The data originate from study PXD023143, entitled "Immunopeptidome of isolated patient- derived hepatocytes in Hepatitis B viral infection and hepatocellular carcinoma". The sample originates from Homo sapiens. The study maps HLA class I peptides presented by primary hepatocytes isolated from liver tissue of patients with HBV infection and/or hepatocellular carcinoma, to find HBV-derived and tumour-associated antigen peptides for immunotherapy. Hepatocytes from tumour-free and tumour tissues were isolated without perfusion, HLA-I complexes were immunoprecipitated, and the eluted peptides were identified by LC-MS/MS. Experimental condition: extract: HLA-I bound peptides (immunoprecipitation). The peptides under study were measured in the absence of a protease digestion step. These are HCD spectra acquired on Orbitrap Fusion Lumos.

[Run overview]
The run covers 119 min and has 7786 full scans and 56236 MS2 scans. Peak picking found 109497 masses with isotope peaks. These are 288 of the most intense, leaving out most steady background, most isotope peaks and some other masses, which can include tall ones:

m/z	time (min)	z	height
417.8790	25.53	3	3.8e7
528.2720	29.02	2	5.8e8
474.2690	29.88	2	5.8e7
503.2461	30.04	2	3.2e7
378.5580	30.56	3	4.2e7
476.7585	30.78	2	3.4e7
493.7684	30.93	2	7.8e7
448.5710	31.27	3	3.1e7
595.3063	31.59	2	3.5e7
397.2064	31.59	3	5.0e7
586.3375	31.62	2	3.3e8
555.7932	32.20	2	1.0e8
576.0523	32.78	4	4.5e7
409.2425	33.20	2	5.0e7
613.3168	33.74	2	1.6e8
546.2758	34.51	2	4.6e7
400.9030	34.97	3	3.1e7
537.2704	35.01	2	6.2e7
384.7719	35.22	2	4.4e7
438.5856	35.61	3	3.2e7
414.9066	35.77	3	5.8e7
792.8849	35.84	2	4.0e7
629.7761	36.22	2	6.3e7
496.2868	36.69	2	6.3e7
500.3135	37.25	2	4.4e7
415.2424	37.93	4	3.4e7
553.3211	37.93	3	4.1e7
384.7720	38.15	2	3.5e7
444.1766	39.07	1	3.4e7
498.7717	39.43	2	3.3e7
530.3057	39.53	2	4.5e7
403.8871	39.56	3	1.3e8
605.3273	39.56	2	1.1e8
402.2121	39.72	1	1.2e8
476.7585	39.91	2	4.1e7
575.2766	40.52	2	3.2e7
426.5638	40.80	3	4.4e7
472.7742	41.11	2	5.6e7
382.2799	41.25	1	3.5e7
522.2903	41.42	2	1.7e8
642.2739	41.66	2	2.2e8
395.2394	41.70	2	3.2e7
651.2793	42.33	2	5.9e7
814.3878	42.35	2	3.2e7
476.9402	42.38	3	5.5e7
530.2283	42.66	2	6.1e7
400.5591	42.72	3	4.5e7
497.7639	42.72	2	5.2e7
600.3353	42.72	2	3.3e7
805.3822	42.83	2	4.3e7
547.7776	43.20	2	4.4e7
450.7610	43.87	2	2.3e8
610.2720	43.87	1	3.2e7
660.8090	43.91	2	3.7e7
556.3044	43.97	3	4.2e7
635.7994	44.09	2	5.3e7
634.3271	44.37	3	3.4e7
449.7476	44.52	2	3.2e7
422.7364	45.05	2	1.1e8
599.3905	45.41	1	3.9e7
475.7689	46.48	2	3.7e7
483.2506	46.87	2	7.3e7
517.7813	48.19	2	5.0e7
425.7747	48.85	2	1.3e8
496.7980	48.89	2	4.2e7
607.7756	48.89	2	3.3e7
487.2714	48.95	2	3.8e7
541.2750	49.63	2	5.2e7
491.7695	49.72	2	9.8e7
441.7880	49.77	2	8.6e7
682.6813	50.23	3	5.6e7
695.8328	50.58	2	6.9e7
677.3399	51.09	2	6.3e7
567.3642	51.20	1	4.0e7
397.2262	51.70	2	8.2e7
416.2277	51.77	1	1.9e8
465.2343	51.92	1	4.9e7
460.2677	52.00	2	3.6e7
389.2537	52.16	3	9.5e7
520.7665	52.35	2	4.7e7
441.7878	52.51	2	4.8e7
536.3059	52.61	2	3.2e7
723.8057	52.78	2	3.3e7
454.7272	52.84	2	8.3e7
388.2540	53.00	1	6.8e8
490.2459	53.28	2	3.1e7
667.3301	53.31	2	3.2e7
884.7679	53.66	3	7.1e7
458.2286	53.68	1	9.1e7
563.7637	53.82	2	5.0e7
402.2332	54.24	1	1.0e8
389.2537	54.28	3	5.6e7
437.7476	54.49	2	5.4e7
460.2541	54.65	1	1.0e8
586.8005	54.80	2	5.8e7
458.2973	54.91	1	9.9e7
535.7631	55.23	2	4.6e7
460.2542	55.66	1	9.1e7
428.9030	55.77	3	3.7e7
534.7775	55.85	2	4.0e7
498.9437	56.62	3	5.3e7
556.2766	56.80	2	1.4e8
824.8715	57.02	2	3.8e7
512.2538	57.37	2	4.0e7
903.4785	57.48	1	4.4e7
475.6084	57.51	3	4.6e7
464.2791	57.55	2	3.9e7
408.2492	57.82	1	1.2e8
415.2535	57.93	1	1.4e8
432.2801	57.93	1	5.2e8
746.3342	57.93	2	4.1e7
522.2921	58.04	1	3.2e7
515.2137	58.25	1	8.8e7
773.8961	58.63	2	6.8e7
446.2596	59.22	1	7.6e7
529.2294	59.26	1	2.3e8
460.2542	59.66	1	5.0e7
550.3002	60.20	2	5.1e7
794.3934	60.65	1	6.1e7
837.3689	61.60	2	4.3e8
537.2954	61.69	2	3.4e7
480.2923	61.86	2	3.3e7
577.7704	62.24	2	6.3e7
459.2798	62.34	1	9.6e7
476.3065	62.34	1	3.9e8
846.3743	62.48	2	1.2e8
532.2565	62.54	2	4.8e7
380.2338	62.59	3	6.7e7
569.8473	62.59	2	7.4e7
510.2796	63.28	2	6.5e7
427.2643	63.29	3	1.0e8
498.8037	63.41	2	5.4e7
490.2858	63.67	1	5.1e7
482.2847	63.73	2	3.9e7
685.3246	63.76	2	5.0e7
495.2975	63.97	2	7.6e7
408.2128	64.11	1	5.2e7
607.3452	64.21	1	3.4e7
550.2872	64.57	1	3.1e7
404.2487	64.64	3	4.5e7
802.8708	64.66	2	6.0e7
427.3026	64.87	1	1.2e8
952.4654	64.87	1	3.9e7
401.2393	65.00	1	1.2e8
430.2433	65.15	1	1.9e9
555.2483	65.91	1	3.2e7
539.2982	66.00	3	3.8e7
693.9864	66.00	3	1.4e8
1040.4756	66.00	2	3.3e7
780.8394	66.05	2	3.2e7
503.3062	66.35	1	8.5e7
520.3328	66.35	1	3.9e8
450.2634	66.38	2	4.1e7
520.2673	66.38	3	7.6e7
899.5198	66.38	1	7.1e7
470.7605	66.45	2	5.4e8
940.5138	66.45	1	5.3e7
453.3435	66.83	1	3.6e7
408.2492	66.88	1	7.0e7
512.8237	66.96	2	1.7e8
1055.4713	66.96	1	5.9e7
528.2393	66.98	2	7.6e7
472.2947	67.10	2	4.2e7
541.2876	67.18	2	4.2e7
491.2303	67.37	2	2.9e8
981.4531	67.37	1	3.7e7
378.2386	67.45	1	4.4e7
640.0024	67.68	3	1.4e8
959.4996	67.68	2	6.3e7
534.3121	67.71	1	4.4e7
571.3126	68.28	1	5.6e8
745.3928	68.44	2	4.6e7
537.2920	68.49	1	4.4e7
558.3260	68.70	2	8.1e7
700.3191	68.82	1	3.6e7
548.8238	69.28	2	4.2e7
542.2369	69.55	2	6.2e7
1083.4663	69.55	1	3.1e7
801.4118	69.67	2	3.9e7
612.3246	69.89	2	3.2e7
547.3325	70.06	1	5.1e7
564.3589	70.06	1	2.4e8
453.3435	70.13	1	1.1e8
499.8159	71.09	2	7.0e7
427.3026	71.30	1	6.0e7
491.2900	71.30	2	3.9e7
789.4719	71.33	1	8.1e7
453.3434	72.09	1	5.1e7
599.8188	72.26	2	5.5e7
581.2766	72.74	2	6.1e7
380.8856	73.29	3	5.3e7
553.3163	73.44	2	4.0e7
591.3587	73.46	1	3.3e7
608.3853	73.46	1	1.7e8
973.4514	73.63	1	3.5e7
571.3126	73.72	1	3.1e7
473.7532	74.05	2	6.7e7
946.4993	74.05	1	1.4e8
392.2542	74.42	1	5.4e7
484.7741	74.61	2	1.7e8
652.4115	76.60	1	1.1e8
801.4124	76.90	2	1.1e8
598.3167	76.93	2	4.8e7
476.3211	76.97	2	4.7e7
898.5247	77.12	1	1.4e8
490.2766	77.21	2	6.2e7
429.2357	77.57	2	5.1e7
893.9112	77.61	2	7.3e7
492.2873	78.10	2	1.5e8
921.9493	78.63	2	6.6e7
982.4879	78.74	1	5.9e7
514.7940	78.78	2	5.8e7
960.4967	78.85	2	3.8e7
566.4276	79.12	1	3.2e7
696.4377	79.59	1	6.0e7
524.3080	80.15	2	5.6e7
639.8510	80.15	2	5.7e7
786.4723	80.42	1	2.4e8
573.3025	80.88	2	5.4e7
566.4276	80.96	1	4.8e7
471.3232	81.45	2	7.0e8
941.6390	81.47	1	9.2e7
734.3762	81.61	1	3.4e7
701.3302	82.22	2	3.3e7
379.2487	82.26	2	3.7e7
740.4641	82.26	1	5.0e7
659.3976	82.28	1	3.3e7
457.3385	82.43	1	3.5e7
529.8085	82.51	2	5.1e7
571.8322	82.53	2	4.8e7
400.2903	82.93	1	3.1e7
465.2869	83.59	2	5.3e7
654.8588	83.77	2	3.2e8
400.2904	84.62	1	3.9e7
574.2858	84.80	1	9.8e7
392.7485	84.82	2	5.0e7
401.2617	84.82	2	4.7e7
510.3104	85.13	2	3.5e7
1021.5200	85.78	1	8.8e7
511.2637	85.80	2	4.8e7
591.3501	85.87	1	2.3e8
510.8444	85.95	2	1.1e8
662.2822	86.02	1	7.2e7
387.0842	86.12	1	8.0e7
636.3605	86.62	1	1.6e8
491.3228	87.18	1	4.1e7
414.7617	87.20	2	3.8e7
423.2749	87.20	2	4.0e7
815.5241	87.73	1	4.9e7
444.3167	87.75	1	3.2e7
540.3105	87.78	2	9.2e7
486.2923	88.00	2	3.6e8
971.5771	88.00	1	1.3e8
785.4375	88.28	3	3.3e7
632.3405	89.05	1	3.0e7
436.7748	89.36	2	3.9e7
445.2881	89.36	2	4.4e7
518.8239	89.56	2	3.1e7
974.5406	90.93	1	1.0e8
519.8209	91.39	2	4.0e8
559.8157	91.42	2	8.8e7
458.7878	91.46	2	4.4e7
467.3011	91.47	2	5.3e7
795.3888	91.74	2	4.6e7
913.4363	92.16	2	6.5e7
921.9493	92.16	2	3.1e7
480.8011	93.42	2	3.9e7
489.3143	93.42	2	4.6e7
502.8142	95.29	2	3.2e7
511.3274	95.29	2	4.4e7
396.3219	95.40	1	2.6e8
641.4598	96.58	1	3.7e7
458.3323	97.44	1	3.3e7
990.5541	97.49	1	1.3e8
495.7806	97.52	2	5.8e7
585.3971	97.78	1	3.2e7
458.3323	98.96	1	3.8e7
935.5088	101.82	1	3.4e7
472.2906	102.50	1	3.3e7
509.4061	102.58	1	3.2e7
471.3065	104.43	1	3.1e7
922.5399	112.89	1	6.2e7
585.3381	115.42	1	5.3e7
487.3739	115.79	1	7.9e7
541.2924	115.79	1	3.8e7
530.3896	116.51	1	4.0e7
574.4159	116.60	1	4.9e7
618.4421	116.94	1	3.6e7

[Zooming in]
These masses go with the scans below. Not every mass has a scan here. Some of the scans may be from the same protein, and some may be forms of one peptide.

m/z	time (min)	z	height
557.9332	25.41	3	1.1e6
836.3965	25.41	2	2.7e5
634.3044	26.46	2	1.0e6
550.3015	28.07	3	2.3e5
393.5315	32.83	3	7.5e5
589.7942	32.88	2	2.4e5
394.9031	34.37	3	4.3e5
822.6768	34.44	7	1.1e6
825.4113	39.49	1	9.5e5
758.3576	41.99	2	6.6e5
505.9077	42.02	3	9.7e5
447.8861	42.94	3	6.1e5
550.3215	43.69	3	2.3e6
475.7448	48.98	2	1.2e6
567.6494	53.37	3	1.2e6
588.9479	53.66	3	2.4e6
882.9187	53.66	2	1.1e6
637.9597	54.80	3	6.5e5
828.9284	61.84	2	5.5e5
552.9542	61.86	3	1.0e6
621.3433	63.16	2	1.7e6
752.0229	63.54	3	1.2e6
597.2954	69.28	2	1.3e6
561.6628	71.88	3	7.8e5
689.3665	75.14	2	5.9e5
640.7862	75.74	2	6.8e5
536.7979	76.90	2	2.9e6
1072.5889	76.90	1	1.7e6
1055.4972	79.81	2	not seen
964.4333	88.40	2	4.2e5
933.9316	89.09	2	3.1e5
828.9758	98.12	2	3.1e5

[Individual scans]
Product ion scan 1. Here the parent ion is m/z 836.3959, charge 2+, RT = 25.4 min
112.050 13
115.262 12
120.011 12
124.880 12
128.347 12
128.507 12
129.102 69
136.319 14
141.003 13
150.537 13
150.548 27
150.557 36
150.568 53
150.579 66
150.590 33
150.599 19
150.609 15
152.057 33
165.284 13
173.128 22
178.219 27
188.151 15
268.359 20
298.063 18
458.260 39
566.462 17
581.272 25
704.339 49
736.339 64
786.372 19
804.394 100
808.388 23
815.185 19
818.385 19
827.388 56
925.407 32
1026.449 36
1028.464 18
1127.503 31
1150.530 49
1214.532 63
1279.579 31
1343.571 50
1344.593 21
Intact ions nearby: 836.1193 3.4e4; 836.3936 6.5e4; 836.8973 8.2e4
Proposed peptide: SLKESTTSEQSARM(ox)T
Probability: 99%
Peak labels:
581.272: y5
925.407: y8
1026.449: y9
1127.503: y10
1214.532: y11
1343.571: y12
736.339: y13^2
458.260: b4
1150.530: y11-CH4SO
1279.579: y12-CH4SO
704.339: y13-CH4SO^2
173.128: a2
804.394: p-CH4SO^2
827.388: p-H2O^2

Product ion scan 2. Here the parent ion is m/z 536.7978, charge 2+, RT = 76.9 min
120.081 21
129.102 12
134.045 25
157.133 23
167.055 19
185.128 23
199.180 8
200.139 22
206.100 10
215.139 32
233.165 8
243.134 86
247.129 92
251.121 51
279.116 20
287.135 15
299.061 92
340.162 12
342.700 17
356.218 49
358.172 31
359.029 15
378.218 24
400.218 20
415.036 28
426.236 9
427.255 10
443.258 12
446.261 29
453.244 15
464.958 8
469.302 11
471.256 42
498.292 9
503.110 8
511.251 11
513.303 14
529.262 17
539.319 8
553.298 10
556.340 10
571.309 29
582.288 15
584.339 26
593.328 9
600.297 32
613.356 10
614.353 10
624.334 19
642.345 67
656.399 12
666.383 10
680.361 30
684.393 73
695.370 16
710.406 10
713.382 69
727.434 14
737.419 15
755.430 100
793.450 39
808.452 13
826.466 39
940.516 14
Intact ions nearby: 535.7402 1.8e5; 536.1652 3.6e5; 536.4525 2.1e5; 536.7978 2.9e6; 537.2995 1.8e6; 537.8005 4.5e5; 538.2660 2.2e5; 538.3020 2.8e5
Proposed peptide: IEIISGAAALD
Probability: 99%
Peak labels:
134.045: y1
247.129: y2
243.134: b2
356.218: b3
469.302: b4
613.356: b6
684.393: b7
755.430: b8
826.466: b9
666.383: b7-H2O
737.419: b8-H2O
808.452: b9-H2O
215.139: a2
656.399: a7
727.434: a8
287.135: int(SGAA)

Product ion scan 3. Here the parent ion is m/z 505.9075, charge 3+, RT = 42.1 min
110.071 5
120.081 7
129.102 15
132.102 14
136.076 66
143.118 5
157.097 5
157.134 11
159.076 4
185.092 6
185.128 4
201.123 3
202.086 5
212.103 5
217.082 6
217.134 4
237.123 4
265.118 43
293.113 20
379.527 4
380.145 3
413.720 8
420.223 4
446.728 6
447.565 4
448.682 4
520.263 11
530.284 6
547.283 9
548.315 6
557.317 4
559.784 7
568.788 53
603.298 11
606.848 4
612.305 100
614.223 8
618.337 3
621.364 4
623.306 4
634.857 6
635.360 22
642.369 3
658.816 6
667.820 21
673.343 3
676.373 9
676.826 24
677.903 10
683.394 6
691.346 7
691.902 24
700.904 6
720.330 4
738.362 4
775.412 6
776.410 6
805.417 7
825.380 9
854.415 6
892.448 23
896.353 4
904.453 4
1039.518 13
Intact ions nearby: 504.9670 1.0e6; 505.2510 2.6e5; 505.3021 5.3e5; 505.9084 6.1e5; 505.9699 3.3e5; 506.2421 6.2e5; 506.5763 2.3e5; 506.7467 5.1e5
Proposed peptide: YESPFSEQKRASS
Probability: 99%
Peak labels:
420.223: y4
548.315: y5
676.373: y6
805.417: y7
892.448: y8
446.728: y8^2
1039.518: y9
520.263: y9^2
568.788: y10^2
379.527: y10^3
612.305: y11^2
676.826: y12^2
293.113: b2
380.145: b3
559.784: y10-H2O^2
603.298: y11-H2O^2
667.820: y12-H2O^2
265.118: a2
157.097: int(SP-CO)
159.076: int(AS)
185.092: int(SP)
217.082: int(ES)
120.081: imm. F
136.076: imm. Y

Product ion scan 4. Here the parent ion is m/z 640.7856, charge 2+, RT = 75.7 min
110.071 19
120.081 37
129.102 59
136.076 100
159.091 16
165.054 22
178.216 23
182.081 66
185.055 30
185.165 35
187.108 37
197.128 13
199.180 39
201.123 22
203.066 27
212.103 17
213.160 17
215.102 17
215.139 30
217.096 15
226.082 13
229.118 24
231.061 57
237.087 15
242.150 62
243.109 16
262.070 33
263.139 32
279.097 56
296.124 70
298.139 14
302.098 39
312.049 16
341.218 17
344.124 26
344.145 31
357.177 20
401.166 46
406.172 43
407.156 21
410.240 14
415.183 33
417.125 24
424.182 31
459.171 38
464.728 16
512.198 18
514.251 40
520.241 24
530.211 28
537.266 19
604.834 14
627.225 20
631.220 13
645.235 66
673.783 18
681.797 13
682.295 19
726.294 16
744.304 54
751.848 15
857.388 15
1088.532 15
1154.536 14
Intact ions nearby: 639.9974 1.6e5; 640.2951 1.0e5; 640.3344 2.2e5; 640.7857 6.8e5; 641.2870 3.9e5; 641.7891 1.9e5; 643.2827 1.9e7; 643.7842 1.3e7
Proposed peptide: DDIDADVLQNY
Probability: 99%
Peak labels:
182.081: y1
296.124: y2
424.182: y3
537.266: y4
231.061: b2
344.145: b3
459.171: b4
530.211: b5
645.235: b6
744.304: b7
857.388: b8
279.097: y2-NH3
406.172: y3-H2O
407.156: y3-NH3
520.241: y4-NH3
512.198: b5-H2O
627.225: b6-H2O
726.294: b7-H2O
203.066: a2
185.165: int(VL-CO)
187.108: int(DV-CO)
201.123: int(DI-CO)
213.160: int(VL)
215.102: int(DV)
229.118: int(DI)
242.150: int(LQ)
243.109: int(QN)
302.098: int(DAD)
341.218: int(VLQ)
401.166: int(DADV)
415.183: int(DIDA)
136.076: imm. Y

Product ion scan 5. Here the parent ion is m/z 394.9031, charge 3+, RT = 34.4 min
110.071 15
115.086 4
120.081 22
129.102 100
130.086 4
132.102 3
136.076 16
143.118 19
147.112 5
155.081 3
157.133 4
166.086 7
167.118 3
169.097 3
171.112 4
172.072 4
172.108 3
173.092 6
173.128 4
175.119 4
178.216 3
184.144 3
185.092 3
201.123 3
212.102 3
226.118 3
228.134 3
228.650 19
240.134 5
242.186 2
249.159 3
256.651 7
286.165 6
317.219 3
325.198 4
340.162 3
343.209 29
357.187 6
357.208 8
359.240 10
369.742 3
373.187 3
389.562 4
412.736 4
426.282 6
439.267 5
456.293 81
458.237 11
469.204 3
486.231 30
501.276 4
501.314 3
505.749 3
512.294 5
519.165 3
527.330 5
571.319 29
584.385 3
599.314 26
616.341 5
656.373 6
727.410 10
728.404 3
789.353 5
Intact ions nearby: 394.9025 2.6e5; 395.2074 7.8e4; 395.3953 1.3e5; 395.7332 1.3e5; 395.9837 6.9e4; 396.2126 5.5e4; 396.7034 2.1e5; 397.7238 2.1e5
Proposed peptide: AERELKPARI
Probability: 99%
Peak labels:
132.102: y1
359.240: y3
456.293: y4
228.650: y4^2
584.385: y5
357.187: b3
486.231: b4
599.314: b5
727.410: b6
412.736: b7^2
439.267: y4-NH3
340.162: b3-NH3
469.204: b4-NH3
173.092: a2
458.237: a4
571.319: a5
325.198: int(PAR)
527.330: int(RELK)

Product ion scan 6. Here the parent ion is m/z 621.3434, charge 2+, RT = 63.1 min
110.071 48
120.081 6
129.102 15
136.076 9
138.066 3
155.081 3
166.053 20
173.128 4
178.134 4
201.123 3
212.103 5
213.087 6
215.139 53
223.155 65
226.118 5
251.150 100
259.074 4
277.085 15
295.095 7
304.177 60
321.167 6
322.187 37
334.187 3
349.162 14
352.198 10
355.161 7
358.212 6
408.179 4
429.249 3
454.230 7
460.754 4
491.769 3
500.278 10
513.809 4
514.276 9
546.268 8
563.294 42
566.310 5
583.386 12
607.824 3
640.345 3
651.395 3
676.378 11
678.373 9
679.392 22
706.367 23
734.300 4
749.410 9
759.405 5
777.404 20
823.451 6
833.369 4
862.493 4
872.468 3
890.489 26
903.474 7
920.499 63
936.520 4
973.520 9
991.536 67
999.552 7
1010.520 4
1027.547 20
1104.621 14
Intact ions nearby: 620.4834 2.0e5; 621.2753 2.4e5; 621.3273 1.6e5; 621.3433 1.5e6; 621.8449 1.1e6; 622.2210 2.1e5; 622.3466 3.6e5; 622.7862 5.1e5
Proposed peptide: HLAPFLPNHPV
Probability: 99%
Peak labels:
215.139: y2
352.198: y3
563.294: y5
676.378: y6
823.451: y7
920.499: y8
460.754: y8^2
991.536: y9
1104.621: y10
251.150: b2
322.187: b3
566.310: b5
679.392: b6
890.489: b8
1027.547: b9
514.276: b9^2
334.187: y3-H2O
546.268: y5-NH3
903.474: y8-NH3
304.177: b3-H2O
1010.520: b9-NH3
223.155: a2
651.395: a6
862.493: a8
999.552: a9
212.103: int(PN)
349.162: int(PNH)
358.212: int(PFL)
429.249: int(LAPF)
706.367: int(PFLPNH)
110.071: imm. H
120.081: imm. F

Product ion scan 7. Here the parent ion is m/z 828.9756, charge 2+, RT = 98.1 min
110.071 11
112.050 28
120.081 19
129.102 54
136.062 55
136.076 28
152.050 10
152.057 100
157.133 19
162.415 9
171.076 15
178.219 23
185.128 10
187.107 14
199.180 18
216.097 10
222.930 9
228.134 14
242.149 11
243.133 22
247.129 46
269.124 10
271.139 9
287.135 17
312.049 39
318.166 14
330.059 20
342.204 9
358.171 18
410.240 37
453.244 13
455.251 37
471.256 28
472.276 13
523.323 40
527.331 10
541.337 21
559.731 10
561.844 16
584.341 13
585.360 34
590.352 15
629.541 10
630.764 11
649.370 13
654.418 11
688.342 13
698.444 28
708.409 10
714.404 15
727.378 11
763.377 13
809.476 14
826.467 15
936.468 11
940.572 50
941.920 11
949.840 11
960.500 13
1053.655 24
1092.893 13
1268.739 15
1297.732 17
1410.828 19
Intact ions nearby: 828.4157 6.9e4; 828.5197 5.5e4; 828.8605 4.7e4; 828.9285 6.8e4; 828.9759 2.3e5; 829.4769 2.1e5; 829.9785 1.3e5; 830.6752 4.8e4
Compared with scan 2, the neutral mass is about 584.36 Da heavier. The peaks in common include that scan's y2. Moved by the same mass: that scan's b3 to 940.572 (b8 here), b4 to 1053.655 (b9 here), b7 to 1268.739 (b12 here), b9 to 1410.828 (b14 here).
Proposed peptide: ITKELIEIISGAAALD
Probability: 99%
Peak labels:
247.129: y2
318.166: y3
472.276: b4
585.360: b5
698.444: b6
940.572: b8
1053.655: b9
527.331: b9^2
1268.739: b12
1410.828: b14
455.251: b4-NH3
809.476: b7-H2O
561.844: b10-H2O^2
590.352: b11-H2O^2
216.097: int(SGA)
271.139: int(GAAA)
287.135: int(SGAA)

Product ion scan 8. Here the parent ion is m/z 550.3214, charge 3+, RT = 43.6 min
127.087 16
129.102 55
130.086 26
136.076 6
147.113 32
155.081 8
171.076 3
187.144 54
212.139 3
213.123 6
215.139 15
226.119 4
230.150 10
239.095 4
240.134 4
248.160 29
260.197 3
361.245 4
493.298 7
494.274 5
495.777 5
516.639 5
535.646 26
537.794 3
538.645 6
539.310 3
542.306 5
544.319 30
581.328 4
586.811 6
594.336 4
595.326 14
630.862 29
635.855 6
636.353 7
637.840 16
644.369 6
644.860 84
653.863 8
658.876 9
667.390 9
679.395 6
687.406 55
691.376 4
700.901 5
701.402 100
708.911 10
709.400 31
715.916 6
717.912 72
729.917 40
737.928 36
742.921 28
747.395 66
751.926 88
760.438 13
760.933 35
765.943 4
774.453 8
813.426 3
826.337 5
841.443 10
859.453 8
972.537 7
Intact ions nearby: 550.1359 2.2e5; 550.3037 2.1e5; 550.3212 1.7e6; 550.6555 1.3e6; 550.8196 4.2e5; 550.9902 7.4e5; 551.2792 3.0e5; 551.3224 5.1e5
Proposed peptide: TLTFNRTRQAVITK
Probability: 99%
Peak labels:
147.113: y1
248.160: y2
361.245: y3
667.390: y11^2
717.912: y12^2
774.453: y13^2
516.639: y13^3
215.139: b2
495.777: b8^2
595.326: b10^2
644.860: b11^2
701.402: b12^2
751.926: b13^2
129.102: y1-H2O
130.086: y1-NH3
230.150: y2-H2O
658.876: y11-NH3^2
708.911: y12-H2O^2
709.400: y12-NH3^2
765.943: y13-NH3^2
972.537: b8-H2O
586.811: b10-NH3^2
635.855: b11-H2O^2
742.921: b13-H2O^2
187.144: a2
544.319: p-H2O^3
636.353: b11-H2O^2+i

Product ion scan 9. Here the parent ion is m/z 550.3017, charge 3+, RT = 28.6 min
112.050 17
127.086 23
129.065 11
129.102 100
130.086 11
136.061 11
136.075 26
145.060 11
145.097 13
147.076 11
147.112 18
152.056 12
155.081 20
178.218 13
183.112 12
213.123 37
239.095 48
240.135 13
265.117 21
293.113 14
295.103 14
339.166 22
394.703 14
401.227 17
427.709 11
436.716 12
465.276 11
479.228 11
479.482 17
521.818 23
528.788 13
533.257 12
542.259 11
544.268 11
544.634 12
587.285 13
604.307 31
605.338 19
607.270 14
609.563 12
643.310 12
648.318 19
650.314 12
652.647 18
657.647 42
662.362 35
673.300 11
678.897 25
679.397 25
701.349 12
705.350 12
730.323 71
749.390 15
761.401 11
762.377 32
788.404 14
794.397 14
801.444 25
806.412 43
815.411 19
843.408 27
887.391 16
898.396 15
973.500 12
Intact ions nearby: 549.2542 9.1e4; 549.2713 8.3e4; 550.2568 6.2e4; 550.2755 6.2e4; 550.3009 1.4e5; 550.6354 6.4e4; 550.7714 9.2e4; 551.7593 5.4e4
Proposed peptide: YEKADIKGPEDKKK
Probability: 90%
Peak labels:
147.112: y1
801.444: y7
401.227: y7^2
465.276: y8^2
521.818: y9^2
678.897: y12^2
293.113: b2
607.270: b5
129.102: y1-H2O
130.086: y1-NH3
265.117: a2
544.634: p-NH3^3
136.075: imm. Y
679.397: y12^2+i

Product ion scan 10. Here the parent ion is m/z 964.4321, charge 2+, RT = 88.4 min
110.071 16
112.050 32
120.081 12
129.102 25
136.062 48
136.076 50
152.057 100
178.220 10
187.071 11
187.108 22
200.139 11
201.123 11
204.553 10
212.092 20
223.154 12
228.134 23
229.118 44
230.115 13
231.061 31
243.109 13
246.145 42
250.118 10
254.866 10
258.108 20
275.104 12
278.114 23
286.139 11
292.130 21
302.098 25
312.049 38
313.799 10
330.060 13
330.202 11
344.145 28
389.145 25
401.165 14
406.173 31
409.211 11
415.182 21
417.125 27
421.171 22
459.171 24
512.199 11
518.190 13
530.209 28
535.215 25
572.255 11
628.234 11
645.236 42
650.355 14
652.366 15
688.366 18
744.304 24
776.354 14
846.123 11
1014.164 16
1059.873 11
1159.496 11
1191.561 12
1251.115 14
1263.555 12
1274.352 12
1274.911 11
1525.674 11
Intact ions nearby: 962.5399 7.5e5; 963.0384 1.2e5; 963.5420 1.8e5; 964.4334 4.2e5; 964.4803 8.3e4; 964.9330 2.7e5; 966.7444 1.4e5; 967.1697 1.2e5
Relative to scan 4, this peptide measures about 647.29 Da heavier. Shared peaks include scan 4's b2, b3, b4, b5, b6 and b7.
Proposed peptide: DDIDADVLQNYQEYNL
Probability: 99%
Peak labels:
246.145: y2
409.211: y3
231.061: b2
344.145: b3
459.171: b4
530.209: b5
645.236: b6
744.304: b7
228.134: y2-H2O
229.118: y2-NH3
512.199: b5-H2O
286.139: int(ADV)
302.098: int(DAD)
401.165: int(DADV)
406.173: int(QNY)
415.182: int(DIDA)
421.171: int(YQE)
535.215: int(NYQE)
136.076: imm. Y

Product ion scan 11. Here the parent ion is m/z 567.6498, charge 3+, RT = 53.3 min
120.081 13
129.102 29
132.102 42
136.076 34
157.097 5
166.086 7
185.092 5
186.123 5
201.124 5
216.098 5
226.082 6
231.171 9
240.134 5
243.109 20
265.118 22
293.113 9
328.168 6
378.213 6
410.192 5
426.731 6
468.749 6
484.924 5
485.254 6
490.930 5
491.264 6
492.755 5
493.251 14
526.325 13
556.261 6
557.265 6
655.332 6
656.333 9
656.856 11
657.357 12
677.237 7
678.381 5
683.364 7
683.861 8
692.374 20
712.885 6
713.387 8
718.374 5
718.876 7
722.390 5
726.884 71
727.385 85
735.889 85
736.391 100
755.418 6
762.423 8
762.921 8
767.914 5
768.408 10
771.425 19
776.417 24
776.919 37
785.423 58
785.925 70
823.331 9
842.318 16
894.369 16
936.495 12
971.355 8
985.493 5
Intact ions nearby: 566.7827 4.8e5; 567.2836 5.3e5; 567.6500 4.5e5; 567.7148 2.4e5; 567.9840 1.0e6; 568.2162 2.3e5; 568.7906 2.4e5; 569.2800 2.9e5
Proposed peptide: KEVGRKPPTFGDASVI
Probability: 90%
Peak labels:
132.102: y1
231.171: y2
656.856: b12^2
692.374: b13^2
735.889: b14^2
785.423: b15^2
985.493: y10-H2O
240.134: b2-H2O
683.364: b13-H2O^2
683.861: b13-NH3^2
726.884: b14-H2O^2
776.417: b15-H2O^2
129.102: int(VG-CO)
157.097: int(VG)
120.081: imm. F
657.357: b12^2+i
727.385: b14-H2O^2+i
736.391: b14^2+i
776.919: b15-H2O^2+i
785.925: b15^2+i

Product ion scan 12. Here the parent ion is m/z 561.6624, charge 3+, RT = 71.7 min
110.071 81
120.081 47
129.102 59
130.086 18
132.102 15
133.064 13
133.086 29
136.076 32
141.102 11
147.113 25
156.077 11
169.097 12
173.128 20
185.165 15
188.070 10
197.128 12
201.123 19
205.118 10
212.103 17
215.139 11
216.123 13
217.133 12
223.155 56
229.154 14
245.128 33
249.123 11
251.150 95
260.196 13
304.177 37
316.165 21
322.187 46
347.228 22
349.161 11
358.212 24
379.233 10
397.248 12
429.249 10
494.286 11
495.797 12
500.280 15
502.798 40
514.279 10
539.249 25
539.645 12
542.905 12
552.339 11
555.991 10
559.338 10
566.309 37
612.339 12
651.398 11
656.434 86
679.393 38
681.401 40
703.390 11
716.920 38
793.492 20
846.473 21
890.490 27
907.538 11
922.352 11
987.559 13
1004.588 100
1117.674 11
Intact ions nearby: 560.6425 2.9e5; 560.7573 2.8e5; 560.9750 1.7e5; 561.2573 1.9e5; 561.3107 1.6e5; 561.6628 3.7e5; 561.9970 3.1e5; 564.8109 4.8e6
Compared with scan 6, the neutral mass is about 441.29 Da heavier. Shared peaks include scan 6's b2, b3, b5, b6, b8 and b9^2. Shifted by that mass, divided by the ion's charge: scan 6's y2 to 656.434 (y6 here), y3 to 793.492 (y7 here), y5 to 1004.588 (y9 here), y6 to 1117.674 (y10 here), y8^2 to 681.401 (y12^2 here).
Proposed peptide: HLAPFLPNHPVISLK
Probability: 99%
Peak labels:
147.113: y1
260.196: y2
347.228: y3
656.434: y6
793.492: y7
397.248: y7^2
907.538: y8
1004.588: y9
502.798: y9^2
1117.674: y10
559.338: y10^2
681.401: y12^2
716.920: y13^2
251.150: b2
322.187: b3
566.309: b5
679.393: b6
890.490: b8
514.279: b9^2
612.339: b11^2
129.102: y1-H2O
130.086: y1-NH3
987.559: y9-NH3
494.286: y9-NH3^2
304.177: b3-H2O
703.390: b13-H2O^2
223.155: a2
651.398: a6
555.991: p-NH3^3
141.102: int(AP-CO)
169.097: int(AP)
173.128: int(IS-CO)
197.128: int(PV)
201.123: int(IS)
212.103: int(PN)
217.133: int(PF-CO)
245.128: int(PF)
316.165: int(APF)
349.161: int(PNH)
358.212: int(PFL)
429.249: int(LAPF)
110.071: imm. H
120.081: imm. F

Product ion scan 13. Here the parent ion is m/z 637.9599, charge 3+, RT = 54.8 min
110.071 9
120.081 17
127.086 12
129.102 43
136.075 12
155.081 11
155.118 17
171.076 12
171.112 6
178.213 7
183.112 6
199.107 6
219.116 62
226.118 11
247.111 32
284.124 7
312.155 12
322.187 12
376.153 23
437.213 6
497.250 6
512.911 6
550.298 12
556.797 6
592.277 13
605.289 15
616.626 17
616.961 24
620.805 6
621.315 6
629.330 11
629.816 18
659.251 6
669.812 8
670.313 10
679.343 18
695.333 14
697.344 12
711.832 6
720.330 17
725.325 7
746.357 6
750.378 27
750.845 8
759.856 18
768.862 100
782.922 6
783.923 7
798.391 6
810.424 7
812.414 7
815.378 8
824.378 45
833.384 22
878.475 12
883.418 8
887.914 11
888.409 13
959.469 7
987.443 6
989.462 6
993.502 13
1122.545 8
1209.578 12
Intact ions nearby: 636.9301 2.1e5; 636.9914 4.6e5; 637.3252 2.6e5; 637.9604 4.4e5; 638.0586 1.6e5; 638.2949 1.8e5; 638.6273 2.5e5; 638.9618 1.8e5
Proposed peptide: M(ox)VEPTESEDKAELDRF
Probability: 99%
Peak labels:
322.187: y2
437.213: y3
550.298: y4
679.343: y5
750.378: y6
878.475: y7
993.502: y8
497.250: y8^2
1122.545: y9
1209.578: y10
605.289: y10^2
669.812: y11^2
720.330: y12^2
768.862: y13^2
512.911: y13^3
833.384: y14^2
247.111: b2
376.153: b3
711.832: y12-NH3^2
759.856: y13-H2O^2
824.378: y14-H2O^2
183.112: b2-CH4SO
312.155: b3-CH4SO
219.116: a2
616.626: p-CH4SO^3
171.112: int(PT-CO)
199.107: int(PT)
659.251: int(PTESED)
120.081: imm. F
616.961: p-CH4SO^3+i
670.313: y11^2+i

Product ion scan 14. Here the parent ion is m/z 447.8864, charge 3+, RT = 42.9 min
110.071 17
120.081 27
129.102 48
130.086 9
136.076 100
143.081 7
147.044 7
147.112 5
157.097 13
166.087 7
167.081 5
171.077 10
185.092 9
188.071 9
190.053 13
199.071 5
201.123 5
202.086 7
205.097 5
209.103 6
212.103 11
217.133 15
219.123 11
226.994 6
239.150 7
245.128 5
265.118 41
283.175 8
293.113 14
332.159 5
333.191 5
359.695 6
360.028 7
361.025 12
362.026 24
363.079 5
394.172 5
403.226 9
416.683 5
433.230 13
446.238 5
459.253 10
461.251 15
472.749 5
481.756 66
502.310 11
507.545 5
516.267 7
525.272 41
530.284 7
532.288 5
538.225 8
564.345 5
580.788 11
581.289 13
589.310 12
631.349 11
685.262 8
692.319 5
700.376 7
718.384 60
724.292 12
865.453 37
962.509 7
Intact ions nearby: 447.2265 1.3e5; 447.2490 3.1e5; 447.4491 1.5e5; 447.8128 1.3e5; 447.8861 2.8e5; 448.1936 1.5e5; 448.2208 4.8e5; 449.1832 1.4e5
Against scan 3, the neutral mass is about 174.06 Da lighter. The peaks in common include scan 3's b2. Moved by the same mass, divided by the ion's charge: that scan's y6 to 502.310 (y4 here), y7 to 631.349 (y5 here), y8 to 718.384 (y6 here), y8^2 to 359.695 (y6^2 here), y9 to 865.453 (y7 here).
Proposed peptide: YESPFSEQKRA
Probability: 99%
Peak labels:
502.310: y4
631.349: y5
718.384: y6
359.695: y6^2
865.453: y7
433.230: y7^2
962.509: y8
481.756: y8^2
525.272: y9^2
293.113: b2
700.376: y6-H2O
472.749: y8-H2O^2
516.267: y9-H2O^2
580.788: y10-H2O^2
265.118: a2
157.097: int(SP-CO)
167.081: int(SP-H2O)
185.092: int(SP)
217.133: int(PF-CO)
245.128: int(PF)
332.159: int(SPF)
120.081: imm. F
136.076: imm. Y
581.289: y10-H2O^2+i

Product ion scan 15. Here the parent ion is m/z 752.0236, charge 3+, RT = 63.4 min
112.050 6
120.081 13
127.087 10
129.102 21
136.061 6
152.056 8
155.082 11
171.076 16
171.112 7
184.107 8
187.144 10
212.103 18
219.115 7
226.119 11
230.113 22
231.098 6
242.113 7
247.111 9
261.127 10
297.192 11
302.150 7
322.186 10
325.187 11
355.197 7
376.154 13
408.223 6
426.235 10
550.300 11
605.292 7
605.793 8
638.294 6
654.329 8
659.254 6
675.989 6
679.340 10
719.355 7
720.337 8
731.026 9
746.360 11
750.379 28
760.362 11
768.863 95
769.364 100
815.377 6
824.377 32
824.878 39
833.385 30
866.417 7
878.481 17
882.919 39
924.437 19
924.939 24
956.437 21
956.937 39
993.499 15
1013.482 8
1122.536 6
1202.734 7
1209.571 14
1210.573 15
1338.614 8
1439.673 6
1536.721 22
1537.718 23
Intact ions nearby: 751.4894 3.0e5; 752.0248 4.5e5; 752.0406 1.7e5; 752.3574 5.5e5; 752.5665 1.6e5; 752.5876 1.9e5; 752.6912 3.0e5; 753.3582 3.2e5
Relative to scan 13, the neutral mass is about 342.19 Da heavier. Shared peaks include scan 13's y7, y8, y9, y10, y10^2, y12^2, y13^2 and y14^2.
Proposed peptide: AGTLM(ox)VEPTESEDKAELDRF
Probability: 99%
Peak labels:
322.186: y2
219.115: y3^2
550.300: y4
679.340: y5
750.379: y6
878.481: y7
993.499: y8
1122.536: y9
1209.571: y10
605.292: y10^2
1338.614: y11
1439.673: y12
720.337: y12^2
1536.721: y13
768.863: y13^2
833.385: y14^2
882.919: y15^2
956.437: y16^2
230.113: b3
824.377: y14-H2O^2
824.878: y14-NH3^2
924.437: y16-CH4SO^2
212.103: b3-H2O
325.187: b4-H2O
426.235: b5-CH4SO
231.098: int(TE)
247.111: int(M(ox)V)
261.127: int(LM(ox))
376.154: int(M(ox)VE)
659.254: int(PTESED)
120.081: imm. F
605.793: y10^2+i
769.364: y13^2+i
924.939: y16-CH4SO^2+i
956.937: y16^2+i
1210.573: y10+i
1537.718: y13+i

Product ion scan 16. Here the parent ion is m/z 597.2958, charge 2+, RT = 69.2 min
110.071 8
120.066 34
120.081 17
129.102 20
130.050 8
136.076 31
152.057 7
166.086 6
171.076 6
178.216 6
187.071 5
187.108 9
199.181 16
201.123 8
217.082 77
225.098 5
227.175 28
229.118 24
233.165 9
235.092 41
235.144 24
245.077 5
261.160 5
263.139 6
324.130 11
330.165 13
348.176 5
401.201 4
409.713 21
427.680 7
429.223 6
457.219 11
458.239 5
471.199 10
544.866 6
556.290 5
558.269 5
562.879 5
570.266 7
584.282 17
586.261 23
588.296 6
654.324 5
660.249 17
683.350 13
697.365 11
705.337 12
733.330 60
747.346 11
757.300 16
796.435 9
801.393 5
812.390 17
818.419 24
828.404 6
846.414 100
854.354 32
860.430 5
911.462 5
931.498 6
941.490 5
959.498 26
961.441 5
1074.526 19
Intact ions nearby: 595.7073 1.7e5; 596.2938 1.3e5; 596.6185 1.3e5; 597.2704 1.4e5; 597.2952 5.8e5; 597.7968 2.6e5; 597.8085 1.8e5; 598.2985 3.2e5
Proposed peptide: YVGHEFILDT
Probability: 99%
Peak labels:
120.066: y1
235.092: y2
348.176: y3
263.139: b2
457.219: b4
586.261: b5
733.330: b6
846.414: b7
959.498: b8
1074.526: b9
217.082: y2-H2O
330.165: y3-H2O
828.404: b7-H2O
941.490: b8-H2O
235.144: a2
429.223: a4
558.269: a5
705.337: a6
818.419: a7
931.498: a8
588.296: p-H2O^2
199.181: int(IL-CO)
201.123: int(LD-CO)
227.175: int(IL)
229.118: int(LD)
233.165: int(FI-CO)
261.160: int(FI)
324.130: int(GHE)
471.199: int(GHEF)
110.071: imm. H
120.081: imm. F
136.076: imm. Y

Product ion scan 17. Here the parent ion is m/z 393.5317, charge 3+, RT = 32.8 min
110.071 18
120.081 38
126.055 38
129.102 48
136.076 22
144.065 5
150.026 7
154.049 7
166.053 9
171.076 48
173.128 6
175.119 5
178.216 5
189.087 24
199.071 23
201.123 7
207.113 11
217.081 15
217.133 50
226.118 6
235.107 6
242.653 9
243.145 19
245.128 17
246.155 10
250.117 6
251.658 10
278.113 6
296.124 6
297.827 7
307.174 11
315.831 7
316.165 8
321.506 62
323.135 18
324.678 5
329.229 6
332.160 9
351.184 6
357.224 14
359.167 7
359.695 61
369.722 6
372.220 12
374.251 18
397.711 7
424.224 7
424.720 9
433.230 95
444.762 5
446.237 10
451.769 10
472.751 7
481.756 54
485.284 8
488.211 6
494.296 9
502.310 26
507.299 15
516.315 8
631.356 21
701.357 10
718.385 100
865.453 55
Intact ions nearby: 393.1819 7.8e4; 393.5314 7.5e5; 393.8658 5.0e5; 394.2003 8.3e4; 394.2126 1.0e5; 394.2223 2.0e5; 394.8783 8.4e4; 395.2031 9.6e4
Relative to scan 14, this peptide measures about 163.06 Da lighter. Recurring here: that scan's y4, y5, y6, y6^2, y7, y7^2 and y8^2.
Proposed peptide: ESPFSEQKRA
Probability: 99%
Peak labels:
246.155: y2
374.251: y3
502.310: y4
251.658: y4^2
631.356: y5
718.385: y6
359.695: y6^2
865.453: y7
433.230: y7^2
481.756: y8^2
321.506: y8^3
217.081: b2
357.224: y3-NH3
485.284: y4-NH3
243.145: y4-NH3^2
307.174: y5-H2O^2
701.357: y6-NH3
351.184: y6-NH3^2
424.224: y7-H2O^2
424.720: y7-NH3^2
472.751: y8-H2O^2
199.071: b2-H2O
296.124: b3-H2O
189.087: a2
207.113: int(FS-CO)
217.133: int(PF-CO)
235.107: int(FS)
245.128: int(PF)
332.160: int(SPF)
120.081: imm. F

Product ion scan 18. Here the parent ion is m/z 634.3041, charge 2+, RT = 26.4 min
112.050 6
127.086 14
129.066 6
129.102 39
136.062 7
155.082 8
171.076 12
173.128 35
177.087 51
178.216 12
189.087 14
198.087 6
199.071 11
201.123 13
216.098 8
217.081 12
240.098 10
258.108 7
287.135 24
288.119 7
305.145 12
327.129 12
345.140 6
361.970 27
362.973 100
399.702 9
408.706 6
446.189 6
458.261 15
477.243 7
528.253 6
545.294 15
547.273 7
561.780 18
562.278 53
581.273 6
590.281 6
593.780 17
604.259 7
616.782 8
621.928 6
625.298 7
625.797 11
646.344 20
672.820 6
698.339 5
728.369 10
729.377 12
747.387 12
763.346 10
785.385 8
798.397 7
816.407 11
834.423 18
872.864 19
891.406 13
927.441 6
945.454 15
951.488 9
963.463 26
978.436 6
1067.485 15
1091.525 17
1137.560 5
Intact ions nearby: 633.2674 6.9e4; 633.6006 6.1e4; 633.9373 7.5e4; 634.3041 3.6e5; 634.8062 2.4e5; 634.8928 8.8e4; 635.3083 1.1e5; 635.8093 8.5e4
Proposed peptide: SLKESTTSEQSA
Probability: 99%
Peak labels:
177.087: y2
305.145: y3
1067.485: y10
201.123: b2
458.261: b4
545.294: b5
646.344: b6
747.387: b7
834.423: b8
963.463: b9
1091.525: b10
287.135: y3-H2O
288.119: y3-NH3
604.259: y6-H2O
729.377: b7-H2O
816.407: b8-H2O
408.706: b8-H2O^2
945.454: b9-H2O
581.273: b11-NH3^2
173.128: a2
625.298: p-H2O^2
625.797: p-NH3^2
327.129: int(SEQ-H2O)
345.140: int(SEQ)
446.189: int(TSEQ)

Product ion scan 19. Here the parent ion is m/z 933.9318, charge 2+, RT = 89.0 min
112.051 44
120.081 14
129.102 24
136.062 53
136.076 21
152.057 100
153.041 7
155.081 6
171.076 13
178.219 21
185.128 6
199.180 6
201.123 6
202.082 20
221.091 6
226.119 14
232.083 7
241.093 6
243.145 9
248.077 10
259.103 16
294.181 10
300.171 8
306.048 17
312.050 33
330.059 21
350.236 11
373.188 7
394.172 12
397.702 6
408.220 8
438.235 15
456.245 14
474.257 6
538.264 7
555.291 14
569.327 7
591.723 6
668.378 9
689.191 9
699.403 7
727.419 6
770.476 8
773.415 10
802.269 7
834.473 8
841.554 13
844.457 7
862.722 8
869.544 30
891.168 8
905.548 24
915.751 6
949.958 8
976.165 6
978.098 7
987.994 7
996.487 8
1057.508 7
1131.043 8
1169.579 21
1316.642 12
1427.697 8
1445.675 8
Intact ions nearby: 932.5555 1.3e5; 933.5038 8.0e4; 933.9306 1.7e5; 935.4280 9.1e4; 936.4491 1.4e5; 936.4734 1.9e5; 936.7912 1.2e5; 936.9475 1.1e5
Proposed peptide: NSGYEFDEGSIIFNKF
Probability: 99%
Peak labels:
294.181: y2
408.220: y3
555.291: y4
668.378: y5
1169.579: y10
1316.642: y11
1445.675: y12
202.082: b2
259.103: b3
538.264: y4-NH3
1427.697: y12-H2O
241.093: b3-H2O
120.081: imm. F
136.076: imm. Y

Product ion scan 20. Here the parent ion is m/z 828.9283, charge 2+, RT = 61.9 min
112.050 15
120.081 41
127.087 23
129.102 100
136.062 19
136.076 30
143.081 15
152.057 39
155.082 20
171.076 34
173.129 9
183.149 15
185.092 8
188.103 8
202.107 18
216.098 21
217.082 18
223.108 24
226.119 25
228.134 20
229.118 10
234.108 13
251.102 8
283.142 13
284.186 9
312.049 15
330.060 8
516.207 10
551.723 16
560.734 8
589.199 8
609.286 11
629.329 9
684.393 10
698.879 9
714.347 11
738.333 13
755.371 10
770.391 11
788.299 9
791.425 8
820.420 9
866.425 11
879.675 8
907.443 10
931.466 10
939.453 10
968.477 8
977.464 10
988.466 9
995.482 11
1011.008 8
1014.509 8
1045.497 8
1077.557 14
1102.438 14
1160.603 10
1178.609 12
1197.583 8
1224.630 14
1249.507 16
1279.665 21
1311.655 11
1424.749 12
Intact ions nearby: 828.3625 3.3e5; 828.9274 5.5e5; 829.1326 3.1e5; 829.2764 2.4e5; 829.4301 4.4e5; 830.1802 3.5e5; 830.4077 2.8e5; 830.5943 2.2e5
Proposed peptide: SYKTEEKPIFSLNT
Probability: 90%
Peak labels:
234.108: y2
791.425: y7
251.102: b2
609.286: b5
738.333: b6
866.425: b7
216.098: y2-H2O
217.082: y2-NH3
223.108: a2
820.420: p-NH3^2
120.081: imm. F
136.076: imm. Y

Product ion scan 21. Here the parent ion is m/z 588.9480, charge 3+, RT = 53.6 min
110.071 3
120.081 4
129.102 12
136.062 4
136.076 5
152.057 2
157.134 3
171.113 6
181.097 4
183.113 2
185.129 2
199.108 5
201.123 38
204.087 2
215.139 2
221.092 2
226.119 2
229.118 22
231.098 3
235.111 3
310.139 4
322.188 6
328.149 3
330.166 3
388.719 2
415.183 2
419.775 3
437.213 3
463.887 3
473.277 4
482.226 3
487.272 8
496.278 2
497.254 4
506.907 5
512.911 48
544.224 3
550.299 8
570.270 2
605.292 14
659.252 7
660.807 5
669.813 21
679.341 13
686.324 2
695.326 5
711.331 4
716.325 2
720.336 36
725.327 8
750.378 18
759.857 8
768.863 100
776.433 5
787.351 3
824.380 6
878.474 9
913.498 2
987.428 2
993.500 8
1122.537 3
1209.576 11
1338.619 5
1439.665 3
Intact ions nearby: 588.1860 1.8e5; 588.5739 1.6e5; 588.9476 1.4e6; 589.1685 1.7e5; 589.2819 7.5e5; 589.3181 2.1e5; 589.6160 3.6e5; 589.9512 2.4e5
Compared with scan 13, this peptide measures about 147.04 Da lighter. The peaks in common include scan 13's y8^2, y9, y10, y10^2, y11^2, y12^2, y13^2 and y13^3. Moved by the same mass: that scan's b3 to 229.118 (b2 here).
Proposed peptide: VEPTESEDKAELDRF
Probability: 99%
Peak labels:
322.188: y2
437.213: y3
550.299: y4
679.341: y5
750.378: y6
878.474: y7
993.500: y8
497.254: y8^2
1122.537: y9
1209.576: y10
605.292: y10^2
1338.619: y11
669.813: y11^2
1439.665: y12
720.336: y12^2
768.863: y13^2
512.911: y13^3
229.118: b2
660.807: y11-H2O^2
711.331: y12-H2O^2
759.857: y13-H2O^2
824.380: y14-H2O^2
201.123: a2
171.113: int(PT-CO)
181.097: int(PT-H2O)
199.108: int(PT)
231.098: int(TE)
310.139: int(EPT-H2O)
328.149: int(EPT)
415.183: int(PTES)
544.224: int(PTESE)
659.252: int(PTESED)
120.081: imm. F

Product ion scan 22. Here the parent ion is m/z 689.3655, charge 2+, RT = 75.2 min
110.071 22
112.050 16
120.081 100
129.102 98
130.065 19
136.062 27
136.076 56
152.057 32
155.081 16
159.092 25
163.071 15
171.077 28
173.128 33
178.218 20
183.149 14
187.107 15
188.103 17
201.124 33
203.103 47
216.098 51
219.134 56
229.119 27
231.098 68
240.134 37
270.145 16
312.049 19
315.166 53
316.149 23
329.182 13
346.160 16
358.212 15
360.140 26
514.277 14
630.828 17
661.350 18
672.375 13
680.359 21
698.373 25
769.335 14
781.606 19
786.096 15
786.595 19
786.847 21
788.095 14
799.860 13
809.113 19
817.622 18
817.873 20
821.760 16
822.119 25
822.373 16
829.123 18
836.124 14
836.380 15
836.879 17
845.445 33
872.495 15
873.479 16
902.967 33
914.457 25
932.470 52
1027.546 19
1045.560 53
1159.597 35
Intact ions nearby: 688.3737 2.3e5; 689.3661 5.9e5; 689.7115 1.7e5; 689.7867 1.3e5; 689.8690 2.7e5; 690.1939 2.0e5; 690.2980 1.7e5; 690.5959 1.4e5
Proposed peptide: TEEKPIFSLNTV
Probability: 99%
Peak labels:
219.134: y2
680.359: y6
231.098: b2
360.140: b3
698.373: b6
845.445: b7
932.470: b8
1045.560: b9
1159.597: b10
630.828: b11^2
201.124: y2-H2O
315.166: y3-H2O
316.149: y3-NH3
872.495: y8-H2O
873.479: y8-NH3
914.457: b8-H2O
1027.546: b9-H2O
514.277: b9-H2O^2
203.103: a2
188.103: int(NT-CO)
216.098: int(NT)
329.182: int(LNT)
358.212: int(PIF)
672.375: int(PIFSLN)
120.081: imm. F

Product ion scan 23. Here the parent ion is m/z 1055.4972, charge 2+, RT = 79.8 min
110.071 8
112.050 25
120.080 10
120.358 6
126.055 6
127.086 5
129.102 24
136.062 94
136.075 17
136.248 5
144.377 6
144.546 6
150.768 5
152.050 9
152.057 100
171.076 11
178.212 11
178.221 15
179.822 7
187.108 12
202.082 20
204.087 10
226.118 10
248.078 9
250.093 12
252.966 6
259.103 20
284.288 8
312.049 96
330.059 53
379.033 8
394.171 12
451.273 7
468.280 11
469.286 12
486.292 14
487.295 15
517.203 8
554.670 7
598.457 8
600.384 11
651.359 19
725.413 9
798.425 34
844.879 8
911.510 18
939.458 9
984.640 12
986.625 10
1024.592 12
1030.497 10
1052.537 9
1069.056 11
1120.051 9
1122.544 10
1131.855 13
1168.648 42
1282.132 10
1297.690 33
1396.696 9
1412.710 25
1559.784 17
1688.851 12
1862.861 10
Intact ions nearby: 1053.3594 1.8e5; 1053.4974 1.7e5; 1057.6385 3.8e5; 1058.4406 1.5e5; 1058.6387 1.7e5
Against scan 19, this peptide measures about 243.13 Da heavier. Shared peaks include scan 19's b2 and b3. Moved by the same mass: scan 19's y3 to 651.359 (y5 here), y4 to 798.425 (y6 here), y5 to 911.510 (y7 here), y10 to 1412.710 (y12 here), y11 to 1559.784 (y13 here).
Proposed peptide: NSGYEFDEGSIIFNKFRS
Probability: 99%
Peak labels:
651.359: y5
798.425: y6
911.510: y7
1024.592: y8
1168.648: y10
1297.690: y11
1412.710: y12
1559.784: y13
202.082: b2
259.103: b3
120.080: imm. F
136.075: imm. Y

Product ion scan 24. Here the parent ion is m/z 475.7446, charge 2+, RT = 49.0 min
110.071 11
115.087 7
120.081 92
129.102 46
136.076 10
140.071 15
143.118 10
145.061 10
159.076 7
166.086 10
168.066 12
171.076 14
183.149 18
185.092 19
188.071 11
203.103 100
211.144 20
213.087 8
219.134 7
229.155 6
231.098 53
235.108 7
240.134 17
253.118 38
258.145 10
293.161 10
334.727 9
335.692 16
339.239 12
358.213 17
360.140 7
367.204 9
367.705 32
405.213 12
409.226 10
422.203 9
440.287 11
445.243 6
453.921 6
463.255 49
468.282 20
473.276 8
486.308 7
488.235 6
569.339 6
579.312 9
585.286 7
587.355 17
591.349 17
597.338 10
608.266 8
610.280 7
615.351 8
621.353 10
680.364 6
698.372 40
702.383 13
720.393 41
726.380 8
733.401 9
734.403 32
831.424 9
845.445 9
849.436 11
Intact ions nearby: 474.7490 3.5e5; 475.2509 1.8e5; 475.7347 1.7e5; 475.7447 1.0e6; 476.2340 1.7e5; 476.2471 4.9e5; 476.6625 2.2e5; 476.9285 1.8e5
Compared with scan 22, the neutral mass is about 427.24 Da lighter. Shared peaks include scan 22's b2, b3, b6 and b7. Moved by the same mass: that scan's y6 to 253.118 (y2 here).
Proposed peptide: TEEKPIFS
Probability: 99%
Peak labels:
253.118: y2
463.255: y4
591.349: y5
720.393: y6
849.436: y7
231.098: b2
360.140: b3
488.235: b4
585.286: b5
698.372: b6
845.445: b7
235.108: y2-H2O
445.243: y4-H2O
702.383: y6-H2O
831.424: y7-H2O
213.087: b2-H2O
680.364: b6-H2O
203.103: a2
183.149: int(PI-CO)
211.144: int(PI)
240.134: int(EK-H2O)
258.145: int(EK)
339.239: int(KPI)
358.213: int(PIF)
468.282: int(EKPI)
486.308: int(KPIF)
120.081: imm. F

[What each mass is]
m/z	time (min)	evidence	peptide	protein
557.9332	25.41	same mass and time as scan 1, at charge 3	SLKESTTSEQSARM(ox)T	ATP5F1C
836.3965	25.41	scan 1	SLKESTTSEQSARM(ox)T	ATP5F1C
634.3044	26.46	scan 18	SLKESTTSEQSA	ATP5F1C
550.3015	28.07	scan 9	YEKADIKGPEDKKK	ATP5F1C
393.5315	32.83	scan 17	ESPFSEQKRA	GLDC
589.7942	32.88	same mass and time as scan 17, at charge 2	ESPFSEQKRA	GLDC
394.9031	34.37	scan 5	AERELKPARI	ATP5F1C
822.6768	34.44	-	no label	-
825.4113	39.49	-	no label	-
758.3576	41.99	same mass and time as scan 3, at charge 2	YESPFSEQKRASS	GLDC
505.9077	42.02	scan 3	YESPFSEQKRASS	GLDC
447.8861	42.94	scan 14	YESPFSEQKRA	GLDC
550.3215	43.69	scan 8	TLTFNRTRQAVITK	ATP5F1C
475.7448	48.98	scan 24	TEEKPIFS	ATP5F1C
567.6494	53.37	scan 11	KEVGRKPPTFGDASVI	ATP5F1C
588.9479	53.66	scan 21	VEPTESEDKAELDRF	GLDC
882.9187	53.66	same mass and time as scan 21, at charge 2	VEPTESEDKAELDRF	GLDC
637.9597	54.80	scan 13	M(ox)VEPTESEDKAELDRF	GLDC
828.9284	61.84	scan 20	SYKTEEKPIFSLNT	ATP5F1C
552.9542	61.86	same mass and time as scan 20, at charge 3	SYKTEEKPIFSLNT	ATP5F1C
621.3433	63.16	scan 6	HLAPFLPNHPV	GLDC
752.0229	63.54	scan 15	AGTLM(ox)VEPTESEDKAELDRF	GLDC
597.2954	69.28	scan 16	YVGHEFILDT	GLDC
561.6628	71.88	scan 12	HLAPFLPNHPVISLK	GLDC
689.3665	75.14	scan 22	TEEKPIFSLNTV	ATP5F1C
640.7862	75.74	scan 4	DDIDADVLQNY	ATP5F1C
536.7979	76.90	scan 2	IEIISGAAALD	ATP5F1C
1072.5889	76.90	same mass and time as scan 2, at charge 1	IEIISGAAALD	ATP5F1C
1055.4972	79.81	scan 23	NSGYEFDEGSIIFNKFRS	ATP5F1C
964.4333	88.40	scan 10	DDIDADVLQNYQEYNL	ATP5F1C
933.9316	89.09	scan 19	NSGYEFDEGSIIFNKF	ATP5F1C
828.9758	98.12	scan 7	ITKELIEIISGAAALD	ATP5F1C

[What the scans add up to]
- Scans 1, 2, 4, 5, 7, 8, 9, 10, 11, 18, 19, 20, 22, 23 and 24: 15 peptides of ATP synthase F(1) complex subunit gamma, mitochondrial (ATP5F1C, P36542). These scans cover residues 59-68, 77-90, 154-169, 175-192, 195-209, 219-234, 241-255 and 272-298 of its 298 residues.
- Scans 3, 6, 12, 13, 14, 15, 16, 17 and 21: 9 peptides of Glycine dehydrogenase (decarboxylating), mitochondrial (GLDC, P23378). These scans cover residues 775-789, 858-867, 900-919 and 1008-1020 of its 1020 residues.